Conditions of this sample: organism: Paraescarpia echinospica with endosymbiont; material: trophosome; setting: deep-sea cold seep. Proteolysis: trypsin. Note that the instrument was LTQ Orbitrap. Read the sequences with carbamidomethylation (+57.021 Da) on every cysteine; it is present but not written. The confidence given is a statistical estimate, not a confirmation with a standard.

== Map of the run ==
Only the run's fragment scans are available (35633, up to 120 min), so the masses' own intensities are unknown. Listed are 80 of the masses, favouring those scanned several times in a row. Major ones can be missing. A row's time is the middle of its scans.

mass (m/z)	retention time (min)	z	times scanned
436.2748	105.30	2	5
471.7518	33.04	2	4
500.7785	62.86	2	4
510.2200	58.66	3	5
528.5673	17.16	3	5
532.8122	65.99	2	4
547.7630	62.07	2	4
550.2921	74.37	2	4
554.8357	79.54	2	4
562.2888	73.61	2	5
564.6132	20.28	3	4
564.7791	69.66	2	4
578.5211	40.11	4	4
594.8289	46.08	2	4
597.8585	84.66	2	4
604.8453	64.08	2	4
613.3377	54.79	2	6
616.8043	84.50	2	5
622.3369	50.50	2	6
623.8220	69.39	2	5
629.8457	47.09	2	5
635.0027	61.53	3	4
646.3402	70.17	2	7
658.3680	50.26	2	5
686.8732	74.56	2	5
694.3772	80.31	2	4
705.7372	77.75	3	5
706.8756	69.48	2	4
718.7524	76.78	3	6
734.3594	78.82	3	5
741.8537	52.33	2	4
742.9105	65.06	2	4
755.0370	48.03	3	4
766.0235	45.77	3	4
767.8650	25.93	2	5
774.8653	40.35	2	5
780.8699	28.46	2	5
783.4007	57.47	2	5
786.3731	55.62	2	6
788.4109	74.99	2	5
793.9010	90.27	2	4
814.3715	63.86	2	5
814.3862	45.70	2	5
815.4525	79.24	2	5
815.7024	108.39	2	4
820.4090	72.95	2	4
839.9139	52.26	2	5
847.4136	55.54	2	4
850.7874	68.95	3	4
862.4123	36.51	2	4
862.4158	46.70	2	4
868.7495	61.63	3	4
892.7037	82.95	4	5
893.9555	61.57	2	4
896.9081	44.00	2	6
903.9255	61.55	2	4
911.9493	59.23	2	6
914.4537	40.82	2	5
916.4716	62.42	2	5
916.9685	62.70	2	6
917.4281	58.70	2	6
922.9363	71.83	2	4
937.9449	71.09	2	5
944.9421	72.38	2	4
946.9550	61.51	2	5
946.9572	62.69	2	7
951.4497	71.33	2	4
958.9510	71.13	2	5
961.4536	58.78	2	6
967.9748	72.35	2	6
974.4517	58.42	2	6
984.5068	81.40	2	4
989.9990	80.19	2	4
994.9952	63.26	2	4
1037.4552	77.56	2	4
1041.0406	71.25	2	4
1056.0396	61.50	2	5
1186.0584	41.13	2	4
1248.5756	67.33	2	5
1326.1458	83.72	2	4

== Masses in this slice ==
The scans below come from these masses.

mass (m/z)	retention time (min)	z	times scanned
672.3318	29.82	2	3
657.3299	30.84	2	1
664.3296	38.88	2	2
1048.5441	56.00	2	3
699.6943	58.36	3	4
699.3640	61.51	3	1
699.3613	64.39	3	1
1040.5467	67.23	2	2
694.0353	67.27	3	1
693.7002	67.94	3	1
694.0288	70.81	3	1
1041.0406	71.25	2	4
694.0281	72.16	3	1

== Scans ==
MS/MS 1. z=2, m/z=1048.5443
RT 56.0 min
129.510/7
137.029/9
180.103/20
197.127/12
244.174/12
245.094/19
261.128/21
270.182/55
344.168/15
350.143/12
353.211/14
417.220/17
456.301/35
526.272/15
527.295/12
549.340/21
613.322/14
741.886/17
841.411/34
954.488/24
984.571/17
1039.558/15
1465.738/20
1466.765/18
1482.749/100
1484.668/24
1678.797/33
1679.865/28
Call: GVIM[+15.9949]PVPAFNVINGGSHAGNK picked at isotope +1 - 90%
Fragment ions: b3 at 270.182; int M[+15.9949]PV at 344.168; b4 at 417.220; y5 at 526.272; b6-CH4SO at 549.340; y15++ at 741.886; y9 at 841.411; y10 at 954.488; b15-NH3 at 1465.738; b15 at 1482.749

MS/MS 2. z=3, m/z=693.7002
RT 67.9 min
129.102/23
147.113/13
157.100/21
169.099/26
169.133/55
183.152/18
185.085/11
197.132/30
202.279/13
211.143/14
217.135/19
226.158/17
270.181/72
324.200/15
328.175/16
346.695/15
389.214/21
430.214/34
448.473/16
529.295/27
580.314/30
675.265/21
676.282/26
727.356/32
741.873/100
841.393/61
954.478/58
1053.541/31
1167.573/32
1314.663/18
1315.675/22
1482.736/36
Call: GVIMPVPAFNVINGGSHAGNK - 99%
Fragment ions: a2 at 129.102; y1 at 147.113; b2 at 157.100; b3 at 270.181; y4 at 389.214; y8 at 727.356; y15++ at 741.873; y9 at 841.393; y10 at 954.478; y11 at 1053.541; y12 at 1167.573; y13 at 1314.663; y13 iso1 at 1315.675; y15 at 1482.736

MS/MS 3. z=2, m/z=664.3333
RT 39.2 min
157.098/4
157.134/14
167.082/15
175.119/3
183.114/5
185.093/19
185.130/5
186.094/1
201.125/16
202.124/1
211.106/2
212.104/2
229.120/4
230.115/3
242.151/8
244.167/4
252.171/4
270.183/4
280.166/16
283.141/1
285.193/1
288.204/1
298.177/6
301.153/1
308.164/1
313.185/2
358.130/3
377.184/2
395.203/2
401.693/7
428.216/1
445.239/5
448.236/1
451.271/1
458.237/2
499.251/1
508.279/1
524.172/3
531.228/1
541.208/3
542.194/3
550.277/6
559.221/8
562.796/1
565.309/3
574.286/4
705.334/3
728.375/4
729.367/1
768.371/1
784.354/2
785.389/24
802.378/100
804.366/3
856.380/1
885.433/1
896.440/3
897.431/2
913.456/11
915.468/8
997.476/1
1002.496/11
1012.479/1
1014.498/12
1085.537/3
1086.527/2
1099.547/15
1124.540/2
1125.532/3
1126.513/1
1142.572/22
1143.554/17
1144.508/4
Call: EVPSIPMESNPK - 99%
Fragment ions: int PS-CO at 157.098; int PS-H2O at 167.082; int PS at 185.093; int PS iso1 at 186.094; a2 at 201.125; b2-H2O at 211.106; int NP at 212.104; b2 at 229.120; y2 at 244.167; a3 at 298.177; b3-H2O at 308.164; y7++ at 401.693; y4-NH3 at 428.216; y4 at 445.239; y8++ at 458.237; b5-H2O at 508.279; y10++ at 550.277; int PMESN at 559.221; y5 at 574.286; y6 at 705.334; y7 at 802.378; y8 at 915.468; y9 at 1002.496; y10 at 1099.547

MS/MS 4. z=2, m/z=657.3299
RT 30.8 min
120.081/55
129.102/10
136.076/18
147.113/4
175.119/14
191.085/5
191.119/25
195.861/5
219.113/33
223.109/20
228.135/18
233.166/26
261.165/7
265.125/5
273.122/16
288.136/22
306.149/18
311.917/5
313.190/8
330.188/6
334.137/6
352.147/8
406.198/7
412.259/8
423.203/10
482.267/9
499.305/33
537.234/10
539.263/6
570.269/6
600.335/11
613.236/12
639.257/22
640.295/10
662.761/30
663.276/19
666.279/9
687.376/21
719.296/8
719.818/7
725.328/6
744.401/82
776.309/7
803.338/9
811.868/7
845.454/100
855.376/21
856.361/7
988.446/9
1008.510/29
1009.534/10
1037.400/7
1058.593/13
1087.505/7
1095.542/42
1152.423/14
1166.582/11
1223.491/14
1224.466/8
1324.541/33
Call: FASYTGSTPVAGR - 99%
Fragment ions: imm(F) at 120.081; imm(Y) at 136.076; y1 at 175.119; a2 at 191.119; b2 at 219.113; int VAG at 228.135; b3-H2O at 288.136; b3 at 306.149; y5-NH3 at 482.267; y5 at 499.305; y7 at 687.376; y8 at 744.401; y9 at 845.454; y10 at 1008.510; y11 at 1095.542; y12 at 1166.582

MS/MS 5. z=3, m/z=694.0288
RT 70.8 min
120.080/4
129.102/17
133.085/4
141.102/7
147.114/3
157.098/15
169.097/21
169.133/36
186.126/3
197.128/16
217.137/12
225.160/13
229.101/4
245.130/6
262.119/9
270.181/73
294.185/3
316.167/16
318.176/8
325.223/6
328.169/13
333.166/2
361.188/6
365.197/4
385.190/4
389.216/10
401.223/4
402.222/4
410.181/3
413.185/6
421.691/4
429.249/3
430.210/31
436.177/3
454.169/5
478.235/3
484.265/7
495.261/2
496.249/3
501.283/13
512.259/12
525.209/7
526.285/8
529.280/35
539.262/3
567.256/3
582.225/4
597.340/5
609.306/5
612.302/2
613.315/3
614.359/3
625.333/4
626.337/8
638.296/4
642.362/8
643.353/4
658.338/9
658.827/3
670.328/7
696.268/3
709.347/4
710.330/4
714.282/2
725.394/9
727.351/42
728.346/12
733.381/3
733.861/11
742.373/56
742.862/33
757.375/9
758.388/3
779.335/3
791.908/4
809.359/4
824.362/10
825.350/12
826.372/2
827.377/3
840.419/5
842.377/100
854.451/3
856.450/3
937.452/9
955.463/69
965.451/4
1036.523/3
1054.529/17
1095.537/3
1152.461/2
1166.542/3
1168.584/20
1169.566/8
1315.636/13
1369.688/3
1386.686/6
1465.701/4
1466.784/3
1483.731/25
Relative to scan 2, this peptide measures about 0.99 Da heavier. Shared peaks include that scan's b2, b3, y1, y4 and y8. Shifted by that mass: that scan's y9 to 842.377, y10 to 955.463, y11 to 1054.529, y12 to 1168.584, y13 to 1315.636.
Call: GVIMPVPAFNVIN[+0.9840]GGSHAGNK - 99%
Fragment ions: imm(F) at 120.080; a2 at 129.102; int PA-CO at 141.102; y1 at 147.114; b2 at 157.098; int PA at 169.097; int PV-CO at 169.133; int PV at 197.128; int IM-CO at 217.137; int MP at 229.101; int IM at 245.130; int FN at 262.119; b3 at 270.181; int PAF at 316.167; y3 at 318.176; int MPV at 328.169; int FNV at 361.188; y4 at 389.216; b4 at 401.223; y9-NH3++ at 413.185; y9++ at 421.691; int PAFN at 430.210; y10++ at 478.235; int PAFNV at 529.280; b6 at 597.340; y6 at 613.315; int PAFNVI at 642.362; y7 at 670.328; y8-H2O at 709.347; y8-NH3 at 710.330; y8 at 727.351; y15-NH3++ at 733.861; y15++ at 742.373; y16++ at 791.908; y9-H2O at 824.362; y9-NH3 at 825.350; y9 at 842.377; y10-H2O at 937.452; y10 at 955.463; y11-H2O at 1036.523; y11 at 1054.529; y12 at 1168.584; y13 at 1315.636; y14 at 1386.686; y15 at 1483.731

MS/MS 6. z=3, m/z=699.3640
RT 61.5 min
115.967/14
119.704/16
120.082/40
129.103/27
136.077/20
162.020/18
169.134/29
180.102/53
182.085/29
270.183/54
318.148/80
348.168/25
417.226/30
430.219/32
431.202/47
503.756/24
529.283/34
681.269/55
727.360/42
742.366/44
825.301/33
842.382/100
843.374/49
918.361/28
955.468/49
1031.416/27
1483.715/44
Against scan 5, the neutral mass is about 16.01 Da heavier. Recurring here: scan 5's b3, y8, y9, y10, y15 and y15++. Shifted by that mass: scan 5's b4 to 417.226.
Call: GVIM[+15.9949]PVPAFNVIN[+0.9840]GGSHAGNK - 90%
Fragment ions: imm(F) at 120.082; a2 at 129.103; b3 at 270.183; b4 at 417.226; int PAFNV at 529.283; y8 at 727.360; y15++ at 742.366; y9 at 842.382; y10 at 955.468; y15 at 1483.715

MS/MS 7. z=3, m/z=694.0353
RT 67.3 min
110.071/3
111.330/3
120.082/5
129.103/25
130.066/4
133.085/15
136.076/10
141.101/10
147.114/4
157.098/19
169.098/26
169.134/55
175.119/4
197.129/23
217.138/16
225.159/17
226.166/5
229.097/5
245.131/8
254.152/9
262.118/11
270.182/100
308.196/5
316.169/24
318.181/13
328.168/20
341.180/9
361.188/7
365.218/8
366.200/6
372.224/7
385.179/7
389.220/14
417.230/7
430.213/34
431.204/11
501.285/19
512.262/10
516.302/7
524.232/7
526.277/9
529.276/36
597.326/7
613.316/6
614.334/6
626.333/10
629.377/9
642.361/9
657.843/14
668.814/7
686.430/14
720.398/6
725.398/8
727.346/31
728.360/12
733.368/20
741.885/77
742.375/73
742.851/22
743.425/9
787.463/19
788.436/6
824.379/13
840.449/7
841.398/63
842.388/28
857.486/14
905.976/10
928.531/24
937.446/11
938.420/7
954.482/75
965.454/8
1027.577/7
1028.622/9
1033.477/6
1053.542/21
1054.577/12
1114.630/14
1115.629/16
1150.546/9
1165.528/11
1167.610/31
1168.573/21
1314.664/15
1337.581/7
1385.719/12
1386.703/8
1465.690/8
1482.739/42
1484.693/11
Call: GVIMPVPAFNVINGGSHAGNK picked at isotope +1 - 99%
Fragment ions: imm(H) at 110.071; imm(F) at 120.082; a2 at 129.103; y1 at 147.114; b2 at 157.098; int NGG at 229.097; b3 at 270.182; int PAF at 316.169; y3 at 318.181; int FNV at 361.188; int PVPA at 365.218; y4 at 389.220; int PAFN at 430.213; y5 at 526.277; y6 at 613.316; int PVPAFN at 626.333; int PAFNVI at 642.361; y13++ at 657.843; y8 at 727.346; y15-NH3++ at 733.368; y15++ at 741.885; y9-NH3 at 824.379; y9 at 841.398; y10-NH3 at 937.446; y10 at 954.482; y11 at 1053.542; y12-NH3 at 1150.546; y12 at 1167.610; y13 at 1314.664; y14 at 1385.719; y15 at 1482.739

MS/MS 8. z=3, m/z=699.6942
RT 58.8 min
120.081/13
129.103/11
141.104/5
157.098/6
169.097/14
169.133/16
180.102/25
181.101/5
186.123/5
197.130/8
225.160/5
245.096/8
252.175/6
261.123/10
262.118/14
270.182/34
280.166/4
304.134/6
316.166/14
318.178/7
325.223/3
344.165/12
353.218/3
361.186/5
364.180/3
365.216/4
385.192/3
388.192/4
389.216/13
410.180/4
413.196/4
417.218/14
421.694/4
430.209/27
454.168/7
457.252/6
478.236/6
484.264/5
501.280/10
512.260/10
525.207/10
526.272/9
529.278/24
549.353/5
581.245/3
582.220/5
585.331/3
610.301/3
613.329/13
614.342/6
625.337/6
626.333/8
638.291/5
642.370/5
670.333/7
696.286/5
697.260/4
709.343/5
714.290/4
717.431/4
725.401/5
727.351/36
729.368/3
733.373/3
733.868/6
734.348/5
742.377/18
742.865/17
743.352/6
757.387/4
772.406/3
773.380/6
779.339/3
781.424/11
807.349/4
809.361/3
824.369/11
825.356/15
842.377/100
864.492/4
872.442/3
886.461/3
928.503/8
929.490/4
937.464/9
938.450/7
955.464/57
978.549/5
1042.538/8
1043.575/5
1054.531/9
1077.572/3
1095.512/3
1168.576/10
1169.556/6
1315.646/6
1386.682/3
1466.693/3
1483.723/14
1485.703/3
Call: GVIM[+15.9949]PVPAFNVIN[+0.9840]GGSHAGNK picked at isotope +1 - 90%
Fragment ions: imm(F) at 120.081; a2 at 129.103; int PA-CO at 141.104; b2 at 157.098; int PA at 169.097; int PV-CO at 169.133; int PV at 197.130; int M[+15.9949]P at 245.096; b3-H2O at 252.175; int FN at 262.118; b3 at 270.182; int PAF at 316.166; y3 at 318.178; int M[+15.9949]PV at 344.165; b4-CH4SO at 353.218; int FNV at 361.186; y8++ at 364.180; y4 at 389.216; b4 at 417.218; y9++ at 421.694; int PAFN at 430.209; int VIM[+15.9949]P at 457.252; y10++ at 478.236; y5 at 526.272; int PAFNV at 529.278; int PVPAFN at 626.333; y7 at 670.333; y8-H2O at 709.343; b8-CH4SO at 717.431; y8 at 727.351; y15-H2O++ at 733.373; y15++ at 742.377; b8 at 781.424; y9-H2O at 824.369; y9-NH3 at 825.356; y9 at 842.377; b9 at 928.503; y10 at 955.464; b10-CH4SO at 978.549; b10 at 1042.538; y11 at 1054.531; y12 at 1168.576; y13 at 1315.646; y14 at 1386.682; y15 at 1483.723

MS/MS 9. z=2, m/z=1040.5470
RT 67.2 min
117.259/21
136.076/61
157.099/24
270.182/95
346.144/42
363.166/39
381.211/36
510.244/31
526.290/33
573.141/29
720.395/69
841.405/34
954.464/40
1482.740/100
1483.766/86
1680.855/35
Call: GVIMPVPAFNVINGGSHAGNK picked at isotope +1 - 90%
Fragment ions: b2 at 157.099; b3 at 270.182; y9 at 841.405; y10 at 954.464; y15 at 1482.740

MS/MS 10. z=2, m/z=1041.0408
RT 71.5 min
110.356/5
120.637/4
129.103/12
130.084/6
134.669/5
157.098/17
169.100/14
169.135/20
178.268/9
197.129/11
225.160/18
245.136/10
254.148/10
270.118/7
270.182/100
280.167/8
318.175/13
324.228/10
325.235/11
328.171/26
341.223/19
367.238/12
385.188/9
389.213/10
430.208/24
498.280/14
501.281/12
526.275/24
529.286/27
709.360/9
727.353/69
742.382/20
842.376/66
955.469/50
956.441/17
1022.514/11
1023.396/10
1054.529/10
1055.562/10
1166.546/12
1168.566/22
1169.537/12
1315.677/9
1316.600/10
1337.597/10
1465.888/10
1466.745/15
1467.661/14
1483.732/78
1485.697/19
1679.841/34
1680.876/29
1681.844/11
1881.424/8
Call: GVIMPVPAFNVIN[+0.9840]GGSHAGNK picked at isotope +1 - 80%; alternatively anything else - 20%
Fragment ions: a2 at 129.103; y1-NH3 at 130.084; b2 at 157.098; int PV-CO at 169.135; int PV at 197.129; b3 at 270.182; y3 at 318.175; int MPV at 328.171; y4 at 389.213; int PAFN at 430.208; b5 at 498.280; y5 at 526.275; y8 at 727.353; y15++ at 742.382; y9 at 842.376; y10 at 955.469; y11 at 1054.529; y12 at 1168.566; y15 at 1483.732; y17 at 1679.841

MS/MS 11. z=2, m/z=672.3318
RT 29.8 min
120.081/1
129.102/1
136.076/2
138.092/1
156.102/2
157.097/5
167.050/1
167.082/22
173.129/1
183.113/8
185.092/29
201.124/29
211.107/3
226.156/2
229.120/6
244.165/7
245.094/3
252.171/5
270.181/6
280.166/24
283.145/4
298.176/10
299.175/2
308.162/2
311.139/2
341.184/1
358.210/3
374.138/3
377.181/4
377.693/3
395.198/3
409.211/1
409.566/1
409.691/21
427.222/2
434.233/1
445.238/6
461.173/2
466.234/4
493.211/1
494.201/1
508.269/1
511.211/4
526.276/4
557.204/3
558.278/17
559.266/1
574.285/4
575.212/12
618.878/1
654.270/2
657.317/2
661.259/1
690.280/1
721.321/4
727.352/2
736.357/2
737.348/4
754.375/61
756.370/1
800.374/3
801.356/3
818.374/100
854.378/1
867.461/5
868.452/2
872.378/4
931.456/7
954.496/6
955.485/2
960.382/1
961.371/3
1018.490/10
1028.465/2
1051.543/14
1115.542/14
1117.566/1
Against scan 3, the neutral mass is about 16.00 Da heavier. Shared peaks include scan 3's b2, y2, y4 and y5. Shifted by that mass, divided by the ion's charge: that scan's y6 to 721.321, y7 to 818.374, y7++ to 409.691, y8 to 931.456, y8++ to 466.234.
Call: EVPSIPM[+15.9949]ESNPK - 99%
Fragment ions: y1-H2O at 129.102; int PS-CO at 157.097; int PS-H2O at 167.082; int PS at 185.092; a2 at 201.124; b2-H2O at 211.107; y2-H2O at 226.156; b2 at 229.120; y2 at 244.165; a3 at 298.176; b3-H2O at 308.162; y3-NH3 at 341.184; y3 at 358.210; int PM[+15.9949]E at 374.138; y7-CH4SO++ at 377.693; b4-H2O at 395.198; y7++ at 409.691; y8-CH4SO++ at 434.233; y4 at 445.238; int PM[+15.9949]ES at 461.173; y8++ at 466.234; y10-CH4SO++ at 526.276; y10++ at 558.278; y5 at 574.285; int PM[+15.9949]ESN at 575.212; y6 at 721.321; y7-CH4SO at 754.375; y7-NH3 at 801.356; y7 at 818.374; y8-CH4SO at 867.461; y8 at 931.456; y9-CH4SO at 954.496; y9 at 1018.490; y10-CH4SO at 1051.543; y10 at 1115.542

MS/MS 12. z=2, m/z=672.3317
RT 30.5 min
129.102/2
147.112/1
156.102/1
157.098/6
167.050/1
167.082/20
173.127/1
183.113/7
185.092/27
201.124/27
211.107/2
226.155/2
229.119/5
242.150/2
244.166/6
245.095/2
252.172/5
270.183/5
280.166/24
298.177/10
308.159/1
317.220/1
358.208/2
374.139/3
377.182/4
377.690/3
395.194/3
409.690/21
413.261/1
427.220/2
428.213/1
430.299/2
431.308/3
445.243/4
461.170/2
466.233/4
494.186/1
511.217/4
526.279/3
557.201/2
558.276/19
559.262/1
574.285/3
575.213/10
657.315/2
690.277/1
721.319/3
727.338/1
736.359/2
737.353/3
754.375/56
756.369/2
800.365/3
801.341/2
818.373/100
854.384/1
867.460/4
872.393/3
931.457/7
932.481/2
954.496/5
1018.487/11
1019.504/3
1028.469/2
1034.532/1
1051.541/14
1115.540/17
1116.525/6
The same precursor as scan 11. The peaks in common include that scan's y6, y7, y7++, y8, y8++, y9, y10 and y10++.
Call: EVPSIPM[+15.9949]ESNPK - 99%
Fragment ions: y1-H2O at 129.102; y1 at 147.112; int PS-CO at 157.098; int PS-H2O at 167.082; int PS at 185.092; a2 at 201.124; b2-H2O at 211.107; y2-H2O at 226.155; b2 at 229.119; y2 at 244.166; int PM[+15.9949] at 245.095; a3 at 298.177; b3-H2O at 308.159; y3 at 358.208; int PM[+15.9949]E at 374.139; y7-CH4SO++ at 377.690; b4-H2O at 395.194; y7++ at 409.690; y4-NH3 at 428.213; y4 at 445.243; int PM[+15.9949]ES at 461.170; y8++ at 466.233; y10-CH4SO++ at 526.279; y10++ at 558.276; y5 at 574.285; int PM[+15.9949]ESN at 575.213; y6 at 721.319; y7-CH4SO at 754.375; y7-H2O at 800.365; y7-NH3 at 801.341; y7 at 818.373; y8-CH4SO at 867.460; y8 at 931.457; y9-CH4SO at 954.496; y9 at 1018.487; y10-CH4SO at 1051.541; y10 at 1115.540

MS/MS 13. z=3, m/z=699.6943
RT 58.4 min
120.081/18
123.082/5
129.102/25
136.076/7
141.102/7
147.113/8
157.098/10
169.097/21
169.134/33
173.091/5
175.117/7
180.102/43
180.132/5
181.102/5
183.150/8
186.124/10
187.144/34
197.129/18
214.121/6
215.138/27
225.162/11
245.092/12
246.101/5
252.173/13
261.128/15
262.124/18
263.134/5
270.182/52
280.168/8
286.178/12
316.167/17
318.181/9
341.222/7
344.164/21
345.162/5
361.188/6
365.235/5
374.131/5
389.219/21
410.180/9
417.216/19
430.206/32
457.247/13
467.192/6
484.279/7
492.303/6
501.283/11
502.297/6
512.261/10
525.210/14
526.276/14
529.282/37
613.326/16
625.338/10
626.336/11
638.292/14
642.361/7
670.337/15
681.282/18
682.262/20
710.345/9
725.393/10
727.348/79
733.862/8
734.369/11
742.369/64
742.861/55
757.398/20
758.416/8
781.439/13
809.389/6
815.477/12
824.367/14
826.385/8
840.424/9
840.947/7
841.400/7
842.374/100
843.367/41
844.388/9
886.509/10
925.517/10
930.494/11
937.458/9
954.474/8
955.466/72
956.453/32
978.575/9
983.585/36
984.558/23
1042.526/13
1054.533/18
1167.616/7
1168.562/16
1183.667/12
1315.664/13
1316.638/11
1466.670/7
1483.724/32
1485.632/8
Call: GVIM[+15.9949]PVPAFNVIN[+0.9840]GGSHAGNK picked at isotope +1 - 90%
Fragment ions: imm(F) at 120.081; a2 at 129.102; int PA-CO at 141.102; y1 at 147.113; b2 at 157.098; int PA at 169.097; int PV-CO at 169.134; int NV-CO at 186.124; int PV at 197.129; int NV at 214.121; b3-H2O at 252.173; int IM[+15.9949] at 261.128; b3 at 270.182; int PAF at 316.167; y3 at 318.181; int M[+15.9949]PV at 344.164; int FNV at 361.188; y4 at 389.219; b4 at 417.216; int PAFN at 430.206; int VIM[+15.9949]P at 457.247; y5 at 526.276; int PAFNV at 529.282; b6 at 613.326; int PAFNVI at 642.361; y7 at 670.337; y8 at 727.348; y15-NH3++ at 733.862; y15-NH3++ iso1 at 734.369; y15++ at 742.369; b8 at 781.439; y9-H2O at 824.367; y17++ at 840.424; y9 at 842.374; y10-H2O at 937.458; y10 at 955.466; b10 at 1042.526; y11 at 1054.533; y12 at 1168.562; y13 at 1315.664; y15 at 1483.724

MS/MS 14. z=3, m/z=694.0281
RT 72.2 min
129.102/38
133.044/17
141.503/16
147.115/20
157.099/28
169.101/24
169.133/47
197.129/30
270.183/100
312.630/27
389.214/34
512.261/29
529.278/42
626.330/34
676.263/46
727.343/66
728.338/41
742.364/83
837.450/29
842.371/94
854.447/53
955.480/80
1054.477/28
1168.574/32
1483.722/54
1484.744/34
Same precursor as scan 5. Shared peaks include scan 5's b3, y1, y4, y8, y9, y12, y15 and y15++.
Call: GVIMPVPAFNVIN[+0.9840]GGSHAGNK - 85%; alternatively anything else - 15%
Fragment ions: a2 at 129.102; y1 at 147.115; b2 at 157.099; int PV-CO at 169.133; int PV at 197.129; b3 at 270.183; y4 at 389.214; int PAFNV at 529.278; int PVPAFN at 626.330; y8 at 727.343; y15++ at 742.364; y9 at 842.371; y12 at 1168.574; y15 at 1483.722

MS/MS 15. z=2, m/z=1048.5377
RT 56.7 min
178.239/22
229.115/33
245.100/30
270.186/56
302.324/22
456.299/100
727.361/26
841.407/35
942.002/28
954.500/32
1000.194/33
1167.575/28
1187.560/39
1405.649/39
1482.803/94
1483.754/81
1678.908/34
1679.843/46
Relative to scan 5, this peptide measures about 16.00 Da heavier. Shared peaks include scan 5's b3, y8 and y15.
Call: GVIM[+15.9949]PVPAFN[+0.9840]VINGGSHAGNK - 90%
Fragment ions: b3 at 270.186; y8 at 727.361; y9 at 841.407; y10 at 954.500; y15 at 1483.754

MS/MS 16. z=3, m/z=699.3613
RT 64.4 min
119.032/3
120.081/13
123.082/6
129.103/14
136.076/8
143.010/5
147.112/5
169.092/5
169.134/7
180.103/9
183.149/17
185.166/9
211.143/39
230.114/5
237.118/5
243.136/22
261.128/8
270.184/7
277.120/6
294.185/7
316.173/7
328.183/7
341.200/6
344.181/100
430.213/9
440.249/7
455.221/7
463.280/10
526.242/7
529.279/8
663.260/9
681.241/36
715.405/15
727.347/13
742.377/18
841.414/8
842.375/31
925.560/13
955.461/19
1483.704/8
The same precursor as scan 6, but 3 min later. Shared peaks include that scan's b3, y8, y9, y10, y15 and y15++.
Call: GVIM[+15.9949]PVPAFNVIN[+0.9840]GGSHAGNK - 90%
Fragment ions: imm(F) at 120.081; a2 at 129.103; y1 at 147.112; b3 at 270.184; int PAFNV at 529.279; y8 at 727.347; y15++ at 742.377; y9 at 842.375; y10 at 955.461; y15 at 1483.704

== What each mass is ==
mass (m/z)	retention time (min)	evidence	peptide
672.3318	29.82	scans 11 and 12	EVPSIPM[+15.9949]ESNPK
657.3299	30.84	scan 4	FASYTGSTPVAGR
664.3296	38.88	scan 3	EVPSIPMESNPK
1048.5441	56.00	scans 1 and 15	GVIM[+15.9949]PVPAFNVINGGSHAGNK picked at isotope +1
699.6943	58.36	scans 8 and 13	GVIM[+15.9949]PVPAFNVIN[+0.9840]GGSHAGNK picked at isotope +1
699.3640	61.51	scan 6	GVIM[+15.9949]PVPAFNVIN[+0.9840]GGSHAGNK
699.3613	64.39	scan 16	GVIM[+15.9949]PVPAFNVIN[+0.9840]GGSHAGNK
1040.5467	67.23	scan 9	GVIMPVPAFNVINGGSHAGNK picked at isotope +1
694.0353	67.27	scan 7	GVIMPVPAFNVINGGSHAGNK picked at isotope +1
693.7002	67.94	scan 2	GVIMPVPAFNVINGGSHAGNK
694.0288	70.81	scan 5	GVIMPVPAFNVIN[+0.9840]GGSHAGNK
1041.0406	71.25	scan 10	GVIMPVPAFNVIN[+0.9840]GGSHAGNK picked at isotope +1 (uncertain)
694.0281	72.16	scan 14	GVIMPVPAFNVIN[+0.9840]GGSHAGNK